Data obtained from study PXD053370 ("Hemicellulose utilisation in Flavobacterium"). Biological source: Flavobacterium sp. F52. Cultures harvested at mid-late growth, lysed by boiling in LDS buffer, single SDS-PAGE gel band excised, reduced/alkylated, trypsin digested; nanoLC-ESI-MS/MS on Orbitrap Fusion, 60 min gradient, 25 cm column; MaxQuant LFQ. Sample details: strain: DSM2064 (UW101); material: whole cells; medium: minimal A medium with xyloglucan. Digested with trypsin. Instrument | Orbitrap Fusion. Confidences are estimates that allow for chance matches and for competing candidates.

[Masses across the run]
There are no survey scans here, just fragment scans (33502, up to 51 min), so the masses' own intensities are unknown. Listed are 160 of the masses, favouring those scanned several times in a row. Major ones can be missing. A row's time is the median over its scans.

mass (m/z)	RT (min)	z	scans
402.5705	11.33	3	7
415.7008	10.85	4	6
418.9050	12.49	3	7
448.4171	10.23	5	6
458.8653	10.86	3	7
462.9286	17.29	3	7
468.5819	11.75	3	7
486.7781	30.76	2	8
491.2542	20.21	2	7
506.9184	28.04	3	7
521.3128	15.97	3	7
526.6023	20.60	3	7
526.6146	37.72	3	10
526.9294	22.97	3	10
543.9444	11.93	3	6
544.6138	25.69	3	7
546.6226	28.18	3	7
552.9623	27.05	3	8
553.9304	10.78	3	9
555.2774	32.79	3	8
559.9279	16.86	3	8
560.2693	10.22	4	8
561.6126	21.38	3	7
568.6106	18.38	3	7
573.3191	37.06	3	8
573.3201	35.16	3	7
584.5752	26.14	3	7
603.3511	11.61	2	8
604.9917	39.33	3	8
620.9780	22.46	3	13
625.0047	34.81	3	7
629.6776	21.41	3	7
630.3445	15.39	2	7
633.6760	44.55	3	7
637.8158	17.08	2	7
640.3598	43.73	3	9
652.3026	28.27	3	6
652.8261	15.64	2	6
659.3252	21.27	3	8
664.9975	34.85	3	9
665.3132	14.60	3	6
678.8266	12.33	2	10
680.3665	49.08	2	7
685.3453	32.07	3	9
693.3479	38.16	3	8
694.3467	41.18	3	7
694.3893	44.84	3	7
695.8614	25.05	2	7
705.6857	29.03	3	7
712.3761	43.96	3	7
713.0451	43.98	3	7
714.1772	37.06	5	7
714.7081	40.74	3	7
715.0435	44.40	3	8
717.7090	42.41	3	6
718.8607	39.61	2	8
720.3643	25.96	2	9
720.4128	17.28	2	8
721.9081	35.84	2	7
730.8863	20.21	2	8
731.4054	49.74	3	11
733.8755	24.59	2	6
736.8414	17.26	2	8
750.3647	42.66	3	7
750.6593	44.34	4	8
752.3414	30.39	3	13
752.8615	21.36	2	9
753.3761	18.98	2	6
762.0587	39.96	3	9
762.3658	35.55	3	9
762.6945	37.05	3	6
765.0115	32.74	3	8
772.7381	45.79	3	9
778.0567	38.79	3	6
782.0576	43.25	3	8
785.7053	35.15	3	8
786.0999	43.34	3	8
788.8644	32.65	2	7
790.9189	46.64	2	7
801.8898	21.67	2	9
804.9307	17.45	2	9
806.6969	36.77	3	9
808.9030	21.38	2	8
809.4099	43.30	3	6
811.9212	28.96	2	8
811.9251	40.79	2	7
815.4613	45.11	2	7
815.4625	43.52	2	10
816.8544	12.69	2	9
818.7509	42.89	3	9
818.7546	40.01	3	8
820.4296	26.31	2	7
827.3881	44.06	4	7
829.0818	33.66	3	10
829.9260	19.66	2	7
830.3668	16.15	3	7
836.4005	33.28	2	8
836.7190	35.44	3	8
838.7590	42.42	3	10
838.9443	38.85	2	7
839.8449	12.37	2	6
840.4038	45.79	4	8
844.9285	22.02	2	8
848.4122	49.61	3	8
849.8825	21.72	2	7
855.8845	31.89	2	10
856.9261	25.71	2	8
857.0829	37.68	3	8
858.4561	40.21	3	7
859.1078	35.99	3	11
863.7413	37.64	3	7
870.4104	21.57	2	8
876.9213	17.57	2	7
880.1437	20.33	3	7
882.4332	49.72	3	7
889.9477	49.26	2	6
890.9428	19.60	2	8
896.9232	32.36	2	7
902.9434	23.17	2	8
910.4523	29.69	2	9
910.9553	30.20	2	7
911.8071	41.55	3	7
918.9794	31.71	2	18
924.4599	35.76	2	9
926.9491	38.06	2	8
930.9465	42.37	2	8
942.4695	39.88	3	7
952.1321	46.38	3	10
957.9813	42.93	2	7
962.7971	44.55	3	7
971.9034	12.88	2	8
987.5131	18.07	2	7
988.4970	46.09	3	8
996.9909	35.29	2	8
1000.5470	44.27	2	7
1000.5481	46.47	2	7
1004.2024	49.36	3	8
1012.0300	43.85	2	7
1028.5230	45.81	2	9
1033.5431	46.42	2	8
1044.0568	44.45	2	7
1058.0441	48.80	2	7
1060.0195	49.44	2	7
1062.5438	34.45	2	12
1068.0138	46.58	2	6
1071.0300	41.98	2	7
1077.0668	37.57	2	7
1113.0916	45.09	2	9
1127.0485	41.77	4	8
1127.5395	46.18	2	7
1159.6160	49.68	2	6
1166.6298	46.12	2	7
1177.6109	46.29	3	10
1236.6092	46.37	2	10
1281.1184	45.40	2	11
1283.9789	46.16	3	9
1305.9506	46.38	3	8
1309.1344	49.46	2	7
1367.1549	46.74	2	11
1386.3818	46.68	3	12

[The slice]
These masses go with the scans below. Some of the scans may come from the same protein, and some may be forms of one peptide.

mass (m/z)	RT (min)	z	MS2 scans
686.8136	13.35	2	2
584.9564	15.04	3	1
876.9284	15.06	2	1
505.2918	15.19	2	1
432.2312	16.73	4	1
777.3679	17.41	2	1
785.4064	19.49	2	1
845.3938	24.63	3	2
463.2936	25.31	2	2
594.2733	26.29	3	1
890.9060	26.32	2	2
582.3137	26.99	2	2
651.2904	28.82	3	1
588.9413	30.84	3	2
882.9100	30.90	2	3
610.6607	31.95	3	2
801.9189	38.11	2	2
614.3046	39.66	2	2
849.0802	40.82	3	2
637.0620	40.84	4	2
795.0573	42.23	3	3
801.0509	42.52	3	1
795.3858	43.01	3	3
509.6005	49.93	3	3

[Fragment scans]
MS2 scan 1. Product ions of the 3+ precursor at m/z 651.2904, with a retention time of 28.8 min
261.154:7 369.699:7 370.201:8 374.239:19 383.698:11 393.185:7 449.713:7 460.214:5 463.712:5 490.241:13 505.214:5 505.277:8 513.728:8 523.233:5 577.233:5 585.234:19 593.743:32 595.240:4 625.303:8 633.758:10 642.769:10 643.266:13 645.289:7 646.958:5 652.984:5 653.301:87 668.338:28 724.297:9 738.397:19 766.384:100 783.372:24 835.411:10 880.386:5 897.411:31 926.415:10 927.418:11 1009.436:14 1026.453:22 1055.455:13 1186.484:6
Fragment annotation: {"261.15": "y2", "374.24": "y3", "383.70": "b6++", "463.71": "b7++", "490.24": "b4", "505.21": "y8-NH3++", "505.28": "y4", "513.73": "y8++", "585.23": "y9-NH3++", "593.74": "y9++", "625.30": "a5", "633.76": "b10-H2O++", "642.77": "b10++", "643.27": "b10++ isotope", "645.29": "p-H2O+++", "653.30": "b5", "668.34": "y5", "724.30": "b11++", "766.38": "b6", "783.37": "y6", "880.39": "y7-NH3", "897.41": "y7", "926.42": "b7", "927.42": "b7 isotope", "1009.44": "y8-NH3", "1026.45": "y8", "1055.46": "b8", "1186.48": "y9"}
Likeliest peptide: FRGEYLC(+57.02)ENDYMLNK
Conf.: 99%

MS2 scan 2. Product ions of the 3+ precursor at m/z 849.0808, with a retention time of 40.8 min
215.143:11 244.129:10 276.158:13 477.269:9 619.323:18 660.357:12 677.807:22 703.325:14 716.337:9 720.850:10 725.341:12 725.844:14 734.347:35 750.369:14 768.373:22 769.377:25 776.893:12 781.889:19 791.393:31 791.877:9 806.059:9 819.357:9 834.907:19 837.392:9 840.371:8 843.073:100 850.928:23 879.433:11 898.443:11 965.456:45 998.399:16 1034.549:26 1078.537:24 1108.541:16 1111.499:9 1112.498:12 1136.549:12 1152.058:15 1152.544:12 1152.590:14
Fragment annotation: {"215.14": "a2", "244.13": "int DK", "276.16": "y2", "619.32": "y5", "660.36": "y11++", "677.81": "b12++", "725.34": "b13-H2O++", "725.84": "b13-NH3++", "734.35": "b13++", "750.37": "y6", "768.37": "y20+++", "781.89": "b14-H2O++", "843.07": "p-H2O+++", "898.44": "b16++", "965.46": "y8", "998.40": "b9", "1078.54": "y9", "1108.54": "y19++", "1111.50": "b10", "1112.50": "b10 isotope", "1152.06": "y20++"}
Likeliest peptide: EISTDHDAEIDKLISQMTLEEK
Conf.: 99%

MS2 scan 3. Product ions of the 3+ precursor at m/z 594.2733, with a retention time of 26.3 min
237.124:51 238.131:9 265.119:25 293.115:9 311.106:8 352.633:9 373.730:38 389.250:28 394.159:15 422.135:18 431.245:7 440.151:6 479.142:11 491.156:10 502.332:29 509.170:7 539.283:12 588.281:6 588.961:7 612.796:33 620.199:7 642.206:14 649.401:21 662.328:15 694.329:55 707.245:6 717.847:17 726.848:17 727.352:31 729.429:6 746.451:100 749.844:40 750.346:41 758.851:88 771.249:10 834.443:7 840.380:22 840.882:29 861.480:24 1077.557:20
Fragment annotation: {"237.12": "a2", "265.12": "b2", "293.12": "int YE", "311.11": "int YM(+15.99)", "373.73": "y6++", "389.25": "y3", "394.16": "b3", "431.25": "y7++", "479.14": "int M(+15.99)SED", "502.33": "y4", "539.28": "y9++", "612.80": "y10++", "649.40": "y5", "662.33": "y11-CH4SO++", "694.33": "y11++", "726.85": "y12-CH4SO++", "729.43": "y6-NH3", "746.45": "y6", "749.84": "y12-H2O++", "750.35": "y12-NH3++", "758.85": "y12++", "840.38": "y13++", "840.88": "y13++ isotope", "861.48": "y7", "1077.56": "y9"}
Likeliest peptide: TYEYM(+15.99)SEDPFLNKK
Conf.: 99%

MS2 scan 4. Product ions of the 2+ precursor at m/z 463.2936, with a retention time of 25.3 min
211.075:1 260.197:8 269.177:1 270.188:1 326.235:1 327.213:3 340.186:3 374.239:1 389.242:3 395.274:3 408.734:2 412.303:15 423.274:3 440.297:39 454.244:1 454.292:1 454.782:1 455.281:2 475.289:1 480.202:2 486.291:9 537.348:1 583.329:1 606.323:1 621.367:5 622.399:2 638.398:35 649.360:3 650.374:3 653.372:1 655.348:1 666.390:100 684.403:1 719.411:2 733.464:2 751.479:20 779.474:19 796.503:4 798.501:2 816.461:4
Fragment annotation: {"260.20": "y2", "269.18": "b5++", "270.19": "b2", "327.21": "b3", "340.19": "int IPE", "389.24": "y3", "412.30": "a4", "423.27": "b4-NH3", "440.30": "b4", "454.29": "p-H2O++", "454.78": "p-NH3++", "486.29": "y4", "537.35": "b5", "638.40": "a6", "649.36": "b6-NH3", "666.39": "b6", "751.48": "a7", "779.47": "b7"}
Likeliest peptide: RLGIPELK
Conf.: 99%

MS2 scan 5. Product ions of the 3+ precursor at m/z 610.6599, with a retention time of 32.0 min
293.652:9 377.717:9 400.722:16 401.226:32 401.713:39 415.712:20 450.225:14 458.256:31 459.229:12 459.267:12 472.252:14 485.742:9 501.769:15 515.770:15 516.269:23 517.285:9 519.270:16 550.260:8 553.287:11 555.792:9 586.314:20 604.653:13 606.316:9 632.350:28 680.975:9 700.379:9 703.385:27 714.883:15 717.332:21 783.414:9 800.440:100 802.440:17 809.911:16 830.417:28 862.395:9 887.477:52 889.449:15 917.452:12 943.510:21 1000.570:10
Fragment annotation: {"293.65": "b5++", "400.72": "y7++", "415.71": "b7++", "472.25": "b8++", "515.77": "b9++", "519.27": "y4", "555.79": "b10-NH3++", "604.65": "p-H2O+++", "632.35": "y5", "703.39": "y6", "717.33": "b6", "783.41": "y7-NH3", "800.44": "y7", "830.42": "b7", "887.48": "y8", "943.51": "b8", "1000.57": "y9"}
Likeliest peptide: ARDKDMLLSPAINMVR
Conf.: 99%

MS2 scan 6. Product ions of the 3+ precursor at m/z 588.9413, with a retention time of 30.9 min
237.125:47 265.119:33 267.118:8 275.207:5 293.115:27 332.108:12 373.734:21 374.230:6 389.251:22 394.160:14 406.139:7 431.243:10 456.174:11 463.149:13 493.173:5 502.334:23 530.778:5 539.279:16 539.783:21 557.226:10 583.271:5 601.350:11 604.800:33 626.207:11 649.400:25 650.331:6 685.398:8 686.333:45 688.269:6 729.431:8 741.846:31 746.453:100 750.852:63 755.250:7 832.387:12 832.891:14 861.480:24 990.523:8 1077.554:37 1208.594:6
Against scan 3, this peptide measures about 16.00 Da lighter. Recurring here: scan 3's y4, y5, y6, y6++, y7, y7++, y9 and y9++. Moved by the same mass, divided by the ion's charge: scan 3's y10++ to 604.80, y11++ to 686.33, y12++ to 750.85, y13++ to 832.39.
Fragment annotation: {"237.13": "a2", "265.12": "b2", "275.21": "y2", "293.12": "int YE", "332.11": "int SED", "373.73": "y6++", "389.25": "y3", "394.16": "b3", "431.24": "y7++", "456.17": "int YEY", "463.15": "int MSED", "502.33": "y4", "539.28": "y9++", "557.23": "b4", "583.27": "p-NH3+++", "604.80": "y10++", "649.40": "y5", "686.33": "y11++", "688.27": "b5", "729.43": "y6-NH3", "741.85": "y12-H2O++", "746.45": "y6", "750.85": "y12++", "832.39": "y13++", "832.89": "y13++ isotope", "861.48": "y7", "990.52": "y8", "1077.55": "y9", "1208.59": "y10"}
Likeliest peptide: TYEYMSEDPFLNKK
Conf.: 99%

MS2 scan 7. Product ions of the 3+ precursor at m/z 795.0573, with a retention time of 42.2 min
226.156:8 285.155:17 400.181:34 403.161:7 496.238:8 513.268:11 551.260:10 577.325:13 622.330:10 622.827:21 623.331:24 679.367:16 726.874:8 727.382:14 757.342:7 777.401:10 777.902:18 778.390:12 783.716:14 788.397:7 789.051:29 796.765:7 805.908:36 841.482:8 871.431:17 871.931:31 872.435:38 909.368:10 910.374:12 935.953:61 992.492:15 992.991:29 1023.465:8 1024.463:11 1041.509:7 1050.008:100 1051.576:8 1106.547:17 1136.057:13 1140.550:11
Fragment annotation: {"226.16": "int PK", "285.16": "b3", "400.18": "b4", "496.24": "b5-NH3", "513.27": "b5", "726.87": "y12++", "727.38": "y12++ isotope", "777.40": "y13++", "789.05": "p-H2O+++", "805.91": "y14++", "871.43": "y15++", "871.93": "y15++ isotope", "872.44": "y15++ 2nd isotope", "935.95": "y16++", "992.49": "y17++", "992.99": "y17++ isotope", "1050.01": "y18++", "1106.55": "y19++"}
Likeliest peptide: NGLDIEMGTPKPFNEFFLADK
Conf.: 90%

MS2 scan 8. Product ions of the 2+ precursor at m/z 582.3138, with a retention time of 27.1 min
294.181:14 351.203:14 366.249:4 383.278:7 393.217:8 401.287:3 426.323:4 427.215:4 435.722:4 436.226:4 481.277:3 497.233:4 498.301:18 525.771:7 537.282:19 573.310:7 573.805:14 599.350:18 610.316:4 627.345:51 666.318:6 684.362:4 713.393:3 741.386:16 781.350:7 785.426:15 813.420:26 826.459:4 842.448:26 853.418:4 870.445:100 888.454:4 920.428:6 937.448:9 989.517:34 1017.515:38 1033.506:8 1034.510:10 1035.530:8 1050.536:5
Fragment annotation: {"294.18": "y2", "351.20": "y3", "366.25": "b3-NH3", "383.28": "b3", "427.22": "b7-NH3++", "435.72": "b7++", "436.23": "b7++ isotope", "481.28": "b4-NH3", "498.30": "b4", "525.77": "y8++", "537.28": "y4", "573.31": "p-H2O++", "573.81": "p-NH3++", "599.35": "a5", "610.32": "b5-NH3", "627.35": "b5", "666.32": "y5", "781.35": "y6", "785.43": "a6", "813.42": "b6", "842.45": "a7", "853.42": "b7-NH3", "870.45": "b7", "920.43": "y7-NH3", "937.45": "y7", "989.52": "a8", "1017.52": "b8", "1033.51": "y8-NH3", "1034.51": "y8-NH3 isotope", "1050.54": "y8"}
Likeliest peptide: ILRDEWGFK
Conf.: 99%

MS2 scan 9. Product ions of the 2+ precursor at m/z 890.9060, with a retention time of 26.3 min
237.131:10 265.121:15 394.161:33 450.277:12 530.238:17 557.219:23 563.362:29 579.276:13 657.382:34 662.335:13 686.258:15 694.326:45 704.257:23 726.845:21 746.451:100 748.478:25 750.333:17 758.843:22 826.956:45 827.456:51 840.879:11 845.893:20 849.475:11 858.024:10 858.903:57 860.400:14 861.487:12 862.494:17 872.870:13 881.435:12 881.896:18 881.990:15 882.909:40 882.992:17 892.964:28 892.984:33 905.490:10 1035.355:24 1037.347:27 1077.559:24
The same neutral mass as scan 3, at another charge and at about the same time. The peaks in common include scan 3's b2, b3, y6, y7, y9, y11++ and y12++.
Fragment annotation: {"265.12": "b2", "394.16": "b3", "557.22": "b4", "686.26": "b5-H2O", "694.33": "y11++", "704.26": "b5", "726.85": "y12-CH4SO++", "746.45": "y6", "750.33": "y12-NH3++", "758.84": "y12++", "858.90": "p-CH4SO++", "861.49": "y7", "881.90": "p-H2O++", "1035.36": "b8", "1077.56": "y9"}
Likeliest peptide: TYEYM(+15.99)SEDPFLNKK
Conf.: 90%

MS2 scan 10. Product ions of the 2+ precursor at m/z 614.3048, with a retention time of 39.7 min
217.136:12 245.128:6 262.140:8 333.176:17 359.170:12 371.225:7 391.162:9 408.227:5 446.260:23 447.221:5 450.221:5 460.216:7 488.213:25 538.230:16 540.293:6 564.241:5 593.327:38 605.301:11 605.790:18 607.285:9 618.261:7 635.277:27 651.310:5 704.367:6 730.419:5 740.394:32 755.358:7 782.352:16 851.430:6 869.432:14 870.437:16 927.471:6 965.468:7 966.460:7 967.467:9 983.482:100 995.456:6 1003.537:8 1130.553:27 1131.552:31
Fragment annotation: {"217.14": "a2", "245.13": "b2", "262.14": "y2", "333.18": "y3", "359.17": "b3", "391.16": "int FNE", "408.23": "int FFL", "446.26": "y4", "447.22": "int FLAD", "460.22": "a4", "488.21": "b4", "538.23": "int FNEF", "593.33": "y5", "605.30": "p-H2O++", "605.79": "p-NH3++", "607.29": "a5", "618.26": "b5-NH3", "635.28": "b5", "740.39": "y6", "782.35": "b6", "851.43": "y7-H2O", "869.43": "y7", "965.47": "y8-H2O", "966.46": "b8", "983.48": "y8", "1130.55": "y9", "1131.55": "y9 isotope"}
Likeliest peptide: PFNEFFLADK
Conf.: 99%

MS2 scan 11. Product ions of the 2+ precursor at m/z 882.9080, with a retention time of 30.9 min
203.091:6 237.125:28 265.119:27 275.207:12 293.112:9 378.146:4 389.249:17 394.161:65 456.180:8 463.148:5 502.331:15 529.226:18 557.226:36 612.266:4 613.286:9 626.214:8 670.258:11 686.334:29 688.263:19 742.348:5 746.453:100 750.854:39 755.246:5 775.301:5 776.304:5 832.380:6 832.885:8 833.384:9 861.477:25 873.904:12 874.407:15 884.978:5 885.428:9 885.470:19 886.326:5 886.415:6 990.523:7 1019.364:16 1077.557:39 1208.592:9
The same neutral mass as scan 6, at another charge and at about the same time. Recurring here: scan 6's y6, y7, y8, y9, y10, y11++, y12++ and y13++.
Fragment annotation: {"237.13": "a2", "265.12": "b2", "275.21": "y2", "293.11": "int YE", "389.25": "y3", "394.16": "b3", "463.15": "int MSED", "502.33": "y4", "529.23": "a4", "557.23": "b4", "670.26": "b5-H2O", "686.33": "y11++", "688.26": "b5", "742.35": "y12-NH3++", "746.45": "y6", "750.85": "y12++", "775.30": "b6", "832.38": "y13++", "832.89": "y13++ isotope", "833.38": "y13++ 2nd isotope", "861.48": "y7", "873.90": "p-H2O++", "874.41": "p-H2O++ isotope", "886.33": "b7-H2O", "990.52": "y8", "1019.36": "b8", "1077.56": "y9", "1208.59": "y10"}
Likeliest peptide: TYEYMSEDPFLNKK
Conf.: 99%

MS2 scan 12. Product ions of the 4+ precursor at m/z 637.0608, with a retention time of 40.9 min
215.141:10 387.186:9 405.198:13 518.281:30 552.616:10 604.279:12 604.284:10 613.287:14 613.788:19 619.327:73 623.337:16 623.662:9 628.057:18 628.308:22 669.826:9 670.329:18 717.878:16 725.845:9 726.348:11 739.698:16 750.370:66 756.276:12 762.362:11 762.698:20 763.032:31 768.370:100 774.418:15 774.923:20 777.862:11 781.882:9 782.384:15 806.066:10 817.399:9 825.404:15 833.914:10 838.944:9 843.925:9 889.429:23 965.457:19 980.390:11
Same neutral mass as scan 2, at another charge and at about the same time. The peaks in common include that scan's y5, y6, y8 and y20+++.
Fragment annotation: {"215.14": "a2", "387.19": "y3-H2O", "405.20": "y3", "518.28": "y4", "619.33": "y5", "717.88": "y12++", "750.37": "y6", "768.37": "y20+++", "774.42": "y13++", "774.92": "y13++ isotope", "781.88": "b14-H2O++", "782.38": "b14-NH3++", "806.07": "y21+++", "825.40": "b15-H2O++", "838.94": "y14++", "889.43": "b16-H2O++", "965.46": "y8", "980.39": "b9-H2O"}
Likeliest peptide: EISTDHDAEIDKLISQMTLEEK
Conf.: 90%

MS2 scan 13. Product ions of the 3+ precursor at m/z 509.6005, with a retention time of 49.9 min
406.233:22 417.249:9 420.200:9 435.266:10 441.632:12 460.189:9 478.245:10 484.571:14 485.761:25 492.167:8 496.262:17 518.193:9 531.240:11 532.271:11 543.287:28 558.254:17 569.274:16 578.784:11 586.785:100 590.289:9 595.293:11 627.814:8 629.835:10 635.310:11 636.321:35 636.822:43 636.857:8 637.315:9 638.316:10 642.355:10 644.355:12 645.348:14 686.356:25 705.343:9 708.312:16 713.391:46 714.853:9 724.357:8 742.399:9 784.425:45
Fragment annotation: {"485.76": "y9++", "543.29": "y5", "586.79": "y11++", "627.81": "y12-NH3++", "636.32": "y12++", "636.82": "y12++ isotope", "642.36": "y6", "713.39": "y7", "784.43": "y8"}
Likeliest peptide: GVVVSDWAAVHSTAK
Conf.: 99%

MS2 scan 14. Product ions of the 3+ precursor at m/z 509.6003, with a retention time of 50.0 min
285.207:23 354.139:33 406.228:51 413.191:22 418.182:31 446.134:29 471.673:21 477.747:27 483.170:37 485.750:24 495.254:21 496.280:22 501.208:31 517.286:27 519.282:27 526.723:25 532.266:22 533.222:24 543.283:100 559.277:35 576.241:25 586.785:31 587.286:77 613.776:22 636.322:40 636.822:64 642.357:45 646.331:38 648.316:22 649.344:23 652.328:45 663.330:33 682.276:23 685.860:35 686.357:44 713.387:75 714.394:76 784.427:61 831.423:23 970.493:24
The same precursor as scan 13 and at about the same time. Recurring here: scan 13's y5, y6, y7, y8, y9++, y11++ and y12++.
Fragment annotation: {"406.23": "y4", "485.75": "y9++", "543.28": "y5", "586.79": "y11++", "636.32": "y12++", "642.36": "y6", "646.33": "b13-H2O++", "685.86": "y13++", "686.36": "y13++ isotope", "713.39": "y7", "784.43": "y8", "970.49": "y9"}
Likeliest peptide: GVVVSDWAAVHSTAK
Conf.: 99%

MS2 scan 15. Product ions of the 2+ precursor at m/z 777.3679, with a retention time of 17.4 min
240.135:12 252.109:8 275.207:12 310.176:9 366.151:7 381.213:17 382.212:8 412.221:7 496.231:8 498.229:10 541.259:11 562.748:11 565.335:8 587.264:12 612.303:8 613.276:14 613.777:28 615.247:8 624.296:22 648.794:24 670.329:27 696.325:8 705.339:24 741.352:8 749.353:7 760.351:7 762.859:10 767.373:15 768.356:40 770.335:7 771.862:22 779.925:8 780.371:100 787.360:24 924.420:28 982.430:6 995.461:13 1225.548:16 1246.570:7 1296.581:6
Fragment annotation: {"240.14": "b3-H2O", "310.18": "y2", "381.21": "y3", "412.22": "b5-H2O", "496.23": "y4", "498.23": "y8++", "541.26": "b6-H2O", "562.75": "y9++", "587.26": "b11++", "612.30": "b7-H2O", "613.28": "y10++", "613.78": "b12-H2O++", "624.30": "y5", "648.79": "y11++", "696.33": "y12-H2O++", "705.34": "y12++", "749.35": "b8-H2O", "767.37": "b8", "768.36": "p-H2O++", "770.34": "y6-NH3", "787.36": "y6", "924.42": "y7", "995.46": "y8", "1225.55": "y10", "1296.58": "y11"}
Likeliest peptide: GSIATEAHYQDAYK
Conf.: 90%

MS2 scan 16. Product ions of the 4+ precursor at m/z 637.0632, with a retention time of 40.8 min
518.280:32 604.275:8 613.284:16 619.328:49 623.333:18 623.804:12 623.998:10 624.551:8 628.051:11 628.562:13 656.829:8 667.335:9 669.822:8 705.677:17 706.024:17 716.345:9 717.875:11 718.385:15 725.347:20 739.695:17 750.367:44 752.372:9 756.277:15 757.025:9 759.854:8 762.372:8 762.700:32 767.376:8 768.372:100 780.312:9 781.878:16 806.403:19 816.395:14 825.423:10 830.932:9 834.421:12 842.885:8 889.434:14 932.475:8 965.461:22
Same neutral mass as scan 2, at another charge and at about the same time. Recurring here: that scan's y5, y6, y8 and y20+++.
Fragment annotation: {"518.28": "y4", "619.33": "y5", "667.34": "y17+++", "705.68": "y18+++", "717.88": "y12++", "725.35": "b13-H2O++", "750.37": "y6", "768.37": "y20+++", "780.31": "b7-H2O", "781.88": "b14-H2O++", "889.43": "b16-H2O++", "965.46": "y8"}
Likeliest peptide: EISTDHDAEIDKLISQMTLEEK
Conf.: 90%

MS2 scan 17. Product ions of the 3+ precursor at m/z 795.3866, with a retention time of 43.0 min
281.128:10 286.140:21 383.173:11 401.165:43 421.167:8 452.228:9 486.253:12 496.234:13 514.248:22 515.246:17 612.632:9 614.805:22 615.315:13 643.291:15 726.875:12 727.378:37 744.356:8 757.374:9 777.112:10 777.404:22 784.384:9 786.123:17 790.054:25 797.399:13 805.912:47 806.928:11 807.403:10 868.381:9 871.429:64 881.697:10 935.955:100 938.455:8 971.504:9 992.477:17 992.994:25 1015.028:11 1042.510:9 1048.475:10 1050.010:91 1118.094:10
Relative to scan 7, the neutral mass is about 0.99 Da heavier. The peaks in common include scan 7's y12++, y13++, y14++, y15++, y16++ and y18++. Shifted by that mass: that scan's b3 to 286.14, b4 to 401.17, b5 to 514.25.
Fragment annotation: {"286.14": "b3", "401.17": "b4", "486.25": "a5", "496.23": "b5-H2O", "514.25": "b5", "643.29": "b6", "726.88": "y12++", "777.40": "y13++", "797.40": "y14-NH3++", "805.91": "y14++", "871.43": "y15++", "935.96": "y16++", "1050.01": "y18++"}
Likeliest peptide: N(+0.98)GLDIEMGTPKPFNEFFLADK
Conf.: 90%

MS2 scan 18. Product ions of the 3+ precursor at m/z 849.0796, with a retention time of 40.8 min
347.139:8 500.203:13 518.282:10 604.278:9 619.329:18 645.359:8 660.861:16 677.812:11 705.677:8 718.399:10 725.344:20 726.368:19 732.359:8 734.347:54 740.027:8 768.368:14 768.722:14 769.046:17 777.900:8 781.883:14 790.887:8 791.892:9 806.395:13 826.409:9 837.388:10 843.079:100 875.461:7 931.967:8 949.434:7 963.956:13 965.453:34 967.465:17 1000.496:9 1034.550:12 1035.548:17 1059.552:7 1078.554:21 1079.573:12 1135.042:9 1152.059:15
The same neutral mass as scan 12, at another charge and at about the same time. Recurring here: scan 12's y4, y5, y8 and y20+++.
Fragment annotation: {"347.14": "int SQM", "518.28": "y4", "619.33": "y5", "677.81": "b12++", "725.34": "b13-H2O++", "732.36": "y6-H2O", "734.35": "b13++", "768.37": "y20+++", "781.88": "b14-H2O++", "790.89": "b14++", "843.08": "p-H2O+++", "931.97": "y16++", "963.96": "b17++", "965.45": "y8", "1000.50": "y17++", "1078.55": "y9", "1152.06": "y20++"}
Likeliest peptide: EISTDHDAEIDKLISQMTLEEK
Conf.: 90%

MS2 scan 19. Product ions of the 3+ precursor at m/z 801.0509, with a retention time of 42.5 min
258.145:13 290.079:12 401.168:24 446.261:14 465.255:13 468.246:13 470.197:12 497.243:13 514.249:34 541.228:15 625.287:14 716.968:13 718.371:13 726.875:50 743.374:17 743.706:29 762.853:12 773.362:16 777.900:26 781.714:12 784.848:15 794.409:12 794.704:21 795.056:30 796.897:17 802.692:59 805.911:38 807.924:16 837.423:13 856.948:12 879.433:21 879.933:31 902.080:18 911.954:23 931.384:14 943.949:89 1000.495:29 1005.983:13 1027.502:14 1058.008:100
Fragment annotation: {"258.15": "a3", "401.17": "b4", "446.26": "y4", "514.25": "b5", "625.29": "b6-H2O", "718.37": "y12-NH3++", "726.88": "y12++", "743.37": "y19+++", "743.71": "y19+++ isotope", "794.70": "p-H2O+++", "795.06": "p-NH3+++", "796.90": "y14-H2O++", "805.91": "y14++", "879.43": "y15++", "879.93": "y15++ isotope", "911.95": "y16-CH4SO++", "931.38": "b9-NH3", "943.95": "y16++", "1000.50": "y17++", "1058.01": "y18++"}
Likeliest peptide: N(+0.98)GLDIEM(+15.99)GTPKPFNEFFLADK as its M+1 isotope
Conf.: 90%

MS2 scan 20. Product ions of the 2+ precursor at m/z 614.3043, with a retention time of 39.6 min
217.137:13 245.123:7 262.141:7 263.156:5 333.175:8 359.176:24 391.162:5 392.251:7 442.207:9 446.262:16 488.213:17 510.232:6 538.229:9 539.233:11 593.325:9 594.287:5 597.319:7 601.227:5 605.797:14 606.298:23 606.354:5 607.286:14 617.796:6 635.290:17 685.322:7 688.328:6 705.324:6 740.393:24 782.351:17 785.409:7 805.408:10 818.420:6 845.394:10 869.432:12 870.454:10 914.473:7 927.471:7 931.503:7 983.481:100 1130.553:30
The same precursor as scan 10 and at about the same time. The peaks in common include scan 10's y2, y3, y4, y5, y6, y7, y8 and y9.
Fragment annotation: {"217.14": "a2", "262.14": "y2", "333.18": "y3", "359.18": "b3", "391.16": "int FNE", "446.26": "y4", "488.21": "b4", "538.23": "int FNEF", "593.33": "y5", "605.80": "p-NH3++", "607.29": "a5", "635.29": "b5", "740.39": "y6", "782.35": "b6", "869.43": "y7", "983.48": "y8", "1130.55": "y9"}
Likeliest peptide: PFNEFFLADK
Conf.: 99%

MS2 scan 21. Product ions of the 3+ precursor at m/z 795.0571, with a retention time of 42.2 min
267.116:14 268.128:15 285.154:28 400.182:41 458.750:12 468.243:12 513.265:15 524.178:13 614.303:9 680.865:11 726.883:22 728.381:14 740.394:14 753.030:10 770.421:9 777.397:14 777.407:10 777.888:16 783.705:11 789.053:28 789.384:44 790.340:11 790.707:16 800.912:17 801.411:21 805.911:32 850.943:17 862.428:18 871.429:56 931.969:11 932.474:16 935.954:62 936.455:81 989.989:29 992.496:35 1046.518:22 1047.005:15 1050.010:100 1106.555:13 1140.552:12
The same precursor as scan 7 and at about the same time. Shared peaks include scan 7's y12++, y13++, y14++, y15++, y16++, y17++, y18++ and y19++.
Fragment annotation: {"268.13": "b3-NH3", "285.15": "b3", "400.18": "b4", "513.27": "b5", "614.30": "y10++", "726.88": "y12++", "740.39": "y6", "777.41": "y13++", "789.05": "p-H2O+++", "789.38": "p-NH3+++", "805.91": "y14++", "862.43": "y15-H2O++", "871.43": "y15++", "935.95": "y16++", "936.46": "y16++ isotope", "992.50": "y17++", "1050.01": "y18++", "1106.56": "y19++"}
Likeliest peptide: NGLDIEMGTPKPFNEFFLADK
Conf.: 99%

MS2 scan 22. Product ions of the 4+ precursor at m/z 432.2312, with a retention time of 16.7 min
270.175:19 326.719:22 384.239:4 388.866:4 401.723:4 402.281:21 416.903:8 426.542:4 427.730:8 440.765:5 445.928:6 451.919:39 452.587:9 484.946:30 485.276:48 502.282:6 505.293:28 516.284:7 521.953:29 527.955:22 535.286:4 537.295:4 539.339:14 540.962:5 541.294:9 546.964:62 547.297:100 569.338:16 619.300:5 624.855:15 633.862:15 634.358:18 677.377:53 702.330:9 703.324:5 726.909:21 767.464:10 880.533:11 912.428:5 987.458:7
Fragment annotation: {"270.18": "y4++", "326.72": "y5++", "402.28": "y3", "427.73": "p-H2O++++", "440.77": "y7++", "451.92": "y11+++", "484.95": "y12+++", "485.28": "y12+++ isotope", "505.29": "y8++", "527.96": "y13+++", "539.34": "y4", "546.96": "y14+++", "547.30": "y14+++ isotope", "569.34": "y9++", "624.86": "y10-H2O++", "633.86": "y10++", "634.36": "y10++ isotope", "677.38": "y11++", "726.91": "y12++", "880.53": "y7"}
Likeliest peptide: SGEVSEKEIDLHVKR
Conf.: 99%

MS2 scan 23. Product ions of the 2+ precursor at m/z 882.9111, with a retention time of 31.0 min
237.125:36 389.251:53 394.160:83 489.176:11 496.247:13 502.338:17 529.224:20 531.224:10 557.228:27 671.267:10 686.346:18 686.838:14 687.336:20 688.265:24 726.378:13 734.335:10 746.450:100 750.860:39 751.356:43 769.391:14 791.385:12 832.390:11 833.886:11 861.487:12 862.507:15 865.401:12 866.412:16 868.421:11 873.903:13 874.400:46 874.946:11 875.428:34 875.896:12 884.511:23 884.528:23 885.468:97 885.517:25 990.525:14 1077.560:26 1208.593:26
Same neutral mass as scan 6, at another charge and at about the same time. Shared peaks include that scan's y6, y7, y8, y9, y10, y11++, y12++ and y13++.
Fragment annotation: {"237.13": "a2", "389.25": "y3", "394.16": "b3", "502.34": "y4", "557.23": "b4", "686.35": "y11++", "688.27": "b5", "746.45": "y6", "750.86": "y12++", "751.36": "y12++ isotope", "832.39": "y13++", "861.49": "y7", "873.90": "p-H2O++", "874.40": "p-NH3++", "990.53": "y8", "1077.56": "y9", "1208.59": "y10"}
Likeliest peptide: TYEYMSEDPFLNKK
Conf.: 99%

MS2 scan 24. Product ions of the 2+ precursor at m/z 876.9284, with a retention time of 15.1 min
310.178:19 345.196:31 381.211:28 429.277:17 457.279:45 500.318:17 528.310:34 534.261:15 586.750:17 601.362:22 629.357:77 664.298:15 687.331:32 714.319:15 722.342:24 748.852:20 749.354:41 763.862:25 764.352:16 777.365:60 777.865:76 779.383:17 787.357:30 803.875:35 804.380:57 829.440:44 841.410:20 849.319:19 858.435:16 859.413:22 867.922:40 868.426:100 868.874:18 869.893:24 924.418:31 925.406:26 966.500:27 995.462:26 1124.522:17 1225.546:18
Against scan 15, this peptide measures about 199.12 Da heavier. The peaks in common include that scan's y2, y3, y6, y7, y8 and y10. Shifted by that mass: that scan's b8 to 966.50 (b10 here).
Fragment annotation: {"310.18": "y2", "381.21": "y3", "457.28": "b5", "500.32": "a6", "528.31": "b6", "601.36": "a7", "629.36": "b7", "722.34": "b14++", "748.85": "y13++", "777.37": "y14++", "777.87": "y14++ isotope", "787.36": "y6", "803.88": "b15++", "804.38": "b15++ isotope", "829.44": "b9", "841.41": "y15++", "867.92": "p-H2O++", "868.43": "p-NH3++", "924.42": "y7", "966.50": "b10", "995.46": "y8", "1225.55": "y10"}
Likeliest peptide: AKGSIATEAHYQDAYK
Conf.: 99%

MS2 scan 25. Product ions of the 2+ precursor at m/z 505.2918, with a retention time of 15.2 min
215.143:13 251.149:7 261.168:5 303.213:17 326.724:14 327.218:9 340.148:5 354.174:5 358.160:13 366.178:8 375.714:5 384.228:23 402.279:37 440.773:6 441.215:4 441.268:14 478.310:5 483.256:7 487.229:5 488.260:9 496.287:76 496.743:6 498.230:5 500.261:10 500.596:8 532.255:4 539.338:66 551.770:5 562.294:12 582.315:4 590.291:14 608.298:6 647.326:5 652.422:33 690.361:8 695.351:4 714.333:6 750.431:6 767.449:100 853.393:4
Relative to scan 22, the neutral mass is about 716.33 Da lighter. Shared peaks include that scan's y3, y4 and y7++.
Fragment annotation: {"251.15": "int LH", "303.21": "y2", "340.15": "b3-H2O", "358.16": "b3", "366.18": "int DLH", "375.71": "y6-NH3++", "384.23": "y6++", "402.28": "y3", "440.77": "y7++", "478.31": "int LHVK", "496.29": "p-H2O++", "539.34": "y4", "590.29": "b5-H2O", "608.30": "b5", "652.42": "y5", "767.45": "y6"}
Likeliest peptide: EIDLHVKR
Conf.: 99%

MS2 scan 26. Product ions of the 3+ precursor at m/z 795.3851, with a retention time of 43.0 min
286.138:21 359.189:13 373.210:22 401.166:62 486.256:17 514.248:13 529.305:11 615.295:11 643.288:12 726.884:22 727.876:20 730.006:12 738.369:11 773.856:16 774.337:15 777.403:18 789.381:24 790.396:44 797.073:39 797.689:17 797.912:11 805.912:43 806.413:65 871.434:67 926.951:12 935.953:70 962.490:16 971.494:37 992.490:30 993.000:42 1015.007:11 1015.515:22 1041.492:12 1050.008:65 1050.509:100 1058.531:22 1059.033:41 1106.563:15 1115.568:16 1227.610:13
Same precursor as scan 17 and at about the same time. Recurring here: scan 17's b5, b6, y12++, y13++, y14++, y15++, y16++ and y18++.
Fragment annotation: {"286.14": "b3", "401.17": "b4", "486.26": "a5", "514.25": "b5", "615.30": "a6", "643.29": "b6", "726.88": "y12++", "774.34": "b7", "777.40": "y13++", "789.38": "p-H2O+++", "805.91": "y14++", "806.41": "y14++ isotope", "871.43": "y15++", "926.95": "y16-H2O++", "935.95": "y16++", "992.49": "y17++", "993.00": "y17++ isotope", "1041.49": "y18-NH3++", "1050.01": "y18++", "1050.51": "y18++ isotope", "1106.56": "y19++", "1227.61": "y10"}
Likeliest peptide: N(+0.98)GLDIEMGTPKPFNEFFLADK
Conf.: 85%

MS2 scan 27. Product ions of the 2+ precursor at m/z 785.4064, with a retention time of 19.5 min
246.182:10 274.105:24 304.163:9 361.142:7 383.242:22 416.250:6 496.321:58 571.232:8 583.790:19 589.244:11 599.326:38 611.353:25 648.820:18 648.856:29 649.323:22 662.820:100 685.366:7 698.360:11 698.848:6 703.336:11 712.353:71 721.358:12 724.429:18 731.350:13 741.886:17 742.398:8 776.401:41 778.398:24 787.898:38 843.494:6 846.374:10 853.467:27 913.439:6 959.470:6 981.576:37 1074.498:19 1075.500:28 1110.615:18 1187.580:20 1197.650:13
Relative to scan 22, this peptide measures about 156.10 Da lighter. Shifted by that mass, divided by the ion's charge: that scan's y3 to 246.18 (y2 here), y4 to 383.24 (y3 here), y7 to 724.43 (y6 here), y11++ to 599.33 (y10++ here), y12++ to 648.86 (y11++ here).
Fragment annotation: {"246.18": "y2", "274.11": "b3", "383.24": "y3", "496.32": "y4", "571.23": "b6-H2O", "589.24": "b6", "599.33": "y10++", "611.35": "y5", "648.86": "y11++", "662.82": "b12++", "712.35": "b13++", "724.43": "y6", "741.89": "y13++", "776.40": "p-H2O++", "846.37": "b8", "853.47": "y7", "959.47": "b9", "981.58": "y8", "1074.50": "b10", "1110.62": "y9", "1187.58": "b11", "1197.65": "y10"}
Likeliest peptide: SGEVSEKEIDLHVK
Conf.: 99%

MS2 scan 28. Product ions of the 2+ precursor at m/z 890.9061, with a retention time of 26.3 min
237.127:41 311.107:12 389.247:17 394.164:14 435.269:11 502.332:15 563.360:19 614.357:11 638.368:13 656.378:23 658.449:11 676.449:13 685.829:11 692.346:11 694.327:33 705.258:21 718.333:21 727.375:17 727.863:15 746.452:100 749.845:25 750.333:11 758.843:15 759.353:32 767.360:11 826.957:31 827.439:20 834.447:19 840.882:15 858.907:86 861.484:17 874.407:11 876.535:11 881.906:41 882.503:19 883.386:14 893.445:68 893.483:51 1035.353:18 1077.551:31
Same precursor as scan 9 and at about the same time. Recurring here: scan 9's b8, y6, y7, y9, y11++ and y12++.
Fragment annotation: {"389.25": "y3", "502.33": "y4", "694.33": "y11++", "746.45": "y6", "749.85": "y12-H2O++", "750.33": "y12-NH3++", "758.84": "y12++", "858.91": "p-CH4SO++", "861.48": "y7", "881.91": "p-H2O++", "1035.35": "b8", "1077.55": "y9"}
Likeliest peptide: TYEYM(+15.99)SEDPFLNKK
Conf.: 99%

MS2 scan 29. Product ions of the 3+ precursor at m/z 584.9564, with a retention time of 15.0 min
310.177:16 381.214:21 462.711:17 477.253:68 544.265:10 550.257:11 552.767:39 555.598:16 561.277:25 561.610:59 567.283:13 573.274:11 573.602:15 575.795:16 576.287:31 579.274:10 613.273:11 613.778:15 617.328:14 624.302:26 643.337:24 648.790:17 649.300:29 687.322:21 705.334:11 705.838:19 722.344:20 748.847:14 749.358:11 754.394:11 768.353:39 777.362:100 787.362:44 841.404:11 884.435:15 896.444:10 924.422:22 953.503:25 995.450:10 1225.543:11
The same neutral mass as scan 24, in a different charge state and at about the same time. Shared peaks include scan 24's y3, y6, y7, y8, y10, y13++, y14++ and y15++.
Fragment annotation: {"310.18": "y2", "381.21": "y3", "462.71": "y7++", "561.28": "y15+++", "579.27": "p-NH3+++", "613.27": "y10++", "613.78": "y10++ isotope", "624.30": "y5", "648.79": "y11++", "705.33": "y12++", "722.34": "b14++", "748.85": "y13++", "768.35": "y14-H2O++", "777.36": "y14++", "787.36": "y6", "841.40": "y15++", "924.42": "y7", "995.45": "y8", "1225.54": "y10"}
Likeliest peptide: AKGSIATEAHYQDAYK
Conf.: 99%

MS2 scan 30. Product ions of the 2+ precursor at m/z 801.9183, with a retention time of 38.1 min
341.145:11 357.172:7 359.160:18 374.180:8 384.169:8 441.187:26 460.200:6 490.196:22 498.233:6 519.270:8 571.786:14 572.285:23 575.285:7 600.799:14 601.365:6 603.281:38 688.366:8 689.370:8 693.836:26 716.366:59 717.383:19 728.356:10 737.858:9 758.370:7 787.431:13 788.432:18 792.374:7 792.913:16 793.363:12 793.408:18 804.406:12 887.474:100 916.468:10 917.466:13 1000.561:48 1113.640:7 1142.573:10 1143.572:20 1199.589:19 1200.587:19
Against scan 5, this peptide measures about 227.14 Da lighter. The peaks in common include that scan's y4, y8 and y9. Shifted by that mass: that scan's b6 to 490.20 (b4 here), b7 to 603.28 (b5 here), b8 to 716.37 (b6 here).
Fragment annotation: {"341.15": "b3-H2O", "359.16": "b3", "490.20": "b4", "519.27": "y4", "575.29": "a5", "603.28": "b5", "688.37": "a6", "716.37": "b6", "792.91": "p-H2O++", "793.41": "p-NH3++", "887.47": "y8", "1000.56": "y9", "1113.64": "y10"}
Likeliest peptide: DKDMLLSPAINMVR
Conf.: 90%
Probable second peptide in the scan: AGSWGPEEADELLAR, 2+, precursor 800.88. Ions: y5 601.37, y7 787.43, y8 916.47, y10 1142.57, y11 1199.59

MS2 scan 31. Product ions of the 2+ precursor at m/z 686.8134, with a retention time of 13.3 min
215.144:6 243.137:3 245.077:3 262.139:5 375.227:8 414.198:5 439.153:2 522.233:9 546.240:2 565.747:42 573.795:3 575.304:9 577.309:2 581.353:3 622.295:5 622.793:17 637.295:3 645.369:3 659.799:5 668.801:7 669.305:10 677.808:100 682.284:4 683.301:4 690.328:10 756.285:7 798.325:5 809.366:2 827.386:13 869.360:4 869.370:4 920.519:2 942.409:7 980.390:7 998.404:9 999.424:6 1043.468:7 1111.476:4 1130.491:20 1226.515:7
Compared with scan 2, the neutral mass is about 1172.61 Da lighter. Recurring here: scan 2's b9 and b10. Shifted by that mass, divided by the ion's charge: scan 2's y19++ to 522.23 (y9++ here), y20++ to 565.75 (y10++ here).
Fragment annotation: {"243.14": "b2", "262.14": "y2", "375.23": "y3", "414.20": "y7++", "439.15": "int DHDA", "522.23": "y9++", "546.24": "b5", "565.75": "y10++", "575.30": "y5", "622.30": "y11++", "677.81": "p-H2O++", "683.30": "b6", "690.33": "y6", "798.33": "b7", "809.37": "y7-H2O", "827.39": "y7", "869.36": "b8", "942.41": "y8", "980.39": "b9-H2O", "998.40": "b9", "1043.47": "y9", "1111.48": "b10", "1130.49": "y10", "1226.52": "b11"}
Likeliest peptide: EISTDHDAEIDK
Conf.: 99%

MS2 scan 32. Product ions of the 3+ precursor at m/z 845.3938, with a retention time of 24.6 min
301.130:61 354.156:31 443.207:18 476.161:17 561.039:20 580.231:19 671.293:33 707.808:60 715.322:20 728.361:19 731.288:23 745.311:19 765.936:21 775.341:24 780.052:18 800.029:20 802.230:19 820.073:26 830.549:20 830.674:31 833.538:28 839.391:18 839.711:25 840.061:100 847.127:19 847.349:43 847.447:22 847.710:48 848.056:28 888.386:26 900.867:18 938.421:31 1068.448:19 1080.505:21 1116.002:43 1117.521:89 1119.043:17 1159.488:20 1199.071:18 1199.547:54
Fragment annotation: {"301.13": "b2", "354.16": "b3-H2O", "443.21": "b4", "671.29": "b6", "707.81": "b12++", "839.39": "p-H2O+++", "839.71": "p-NH3+++", "888.39": "b15++", "1116.00": "b19++", "1117.52": "y19++", "1199.07": "y20++"}
Likeliest peptide: HYAANNQETNRDFVDVQIDER
Conf.: 90%

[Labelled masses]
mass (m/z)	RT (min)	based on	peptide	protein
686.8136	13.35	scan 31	EISTDHDAEIDK	Beta-glucosidase (A0ABY0LD08)
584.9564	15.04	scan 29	AKGSIATEAHYQDAYK	Beta-glucosidase (A0ABY0LD08)
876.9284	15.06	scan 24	AKGSIATEAHYQDAYK	Beta-glucosidase (A0ABY0LD08)
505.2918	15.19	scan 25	EIDLHVKR	Beta-glucosidase (A0ABY0LD08)
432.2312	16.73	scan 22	SGEVSEKEIDLHVKR	Beta-glucosidase (A0ABY0LD08)
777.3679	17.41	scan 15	GSIATEAHYQDAYK	Beta-glucosidase (A0ABY0LD08)
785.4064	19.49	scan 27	SGEVSEKEIDLHVK	Beta-glucosidase (A0ABY0LD08)
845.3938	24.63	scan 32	HYAANNQETNRDFVDVQIDER	Beta-glucosidase (A0ABY0LD08)
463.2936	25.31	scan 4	RLGIPELK	Beta-glucosidase (A0ABY0LD08)
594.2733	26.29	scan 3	TYEYM(+15.99)SEDPFLNKK	Beta-glucosidase (A0ABY0LD08)
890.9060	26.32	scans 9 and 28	TYEYM(+15.99)SEDPFLNKK	Beta-glucosidase (A0ABY0LD08)
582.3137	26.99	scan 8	ILRDEWGFK	Beta-glucosidase (A0ABY0LD08)
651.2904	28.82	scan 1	FRGEYLC(+57.02)ENDYMLNK	Beta-glucosidase (A0ABY0LD08)
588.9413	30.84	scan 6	TYEYMSEDPFLNKK	Beta-glucosidase (A0ABY0LD08)
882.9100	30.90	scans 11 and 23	TYEYMSEDPFLNKK	Beta-glucosidase (A0ABY0LD08)
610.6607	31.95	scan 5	ARDKDMLLSPAINMVR	Beta-glucosidase (A0ABY0LD08)
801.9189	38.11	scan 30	DKDMLLSPAINMVR	Beta-glucosidase (A0ABY0LD08)
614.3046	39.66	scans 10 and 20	PFNEFFLADK	Beta-glucosidase (A0ABY0LD08)
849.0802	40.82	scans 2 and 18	EISTDHDAEIDKLISQMTLEEK	Beta-glucosidase (A0ABY0LD08)
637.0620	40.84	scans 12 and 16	EISTDHDAEIDKLISQMTLEEK	Beta-glucosidase (A0ABY0LD08)
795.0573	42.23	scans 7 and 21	NGLDIEMGTPKPFNEFFLADK	Beta-glucosidase (A0ABY0LD08)
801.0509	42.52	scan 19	N(+0.98)GLDIEM(+15.99)GTPKPFNEFFLADK as its M+1 isotope	Beta-glucosidase (A0ABY0LD08)
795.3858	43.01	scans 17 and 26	N(+0.98)GLDIEMGTPKPFNEFFLADK	Beta-glucosidase (A0ABY0LD08)
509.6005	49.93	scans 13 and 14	GVVVSDWAAVHSTAK	Beta-glucosidase (A0ABY0LD08)

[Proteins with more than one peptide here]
- Scans 1, 2, 3, 4, 5, 6, 7, 8, 9, 10, 11, 12, 13, 14, 15, 16, 17, 18, 19, 20, 21, 22, 23, 24, 25, 26, 27, 28, 29, 30, 31 and 32: 17 peptides of Beta-glucosidase (SAMN02927916_1100, A0ABY0LD08, Flavobacterium anhuiense). These scans cover residues 36-57, 74-81, 139-154, 161-174, 194-214, 243-281, 285-305, 312-326 and 343-358 of its 740 residues.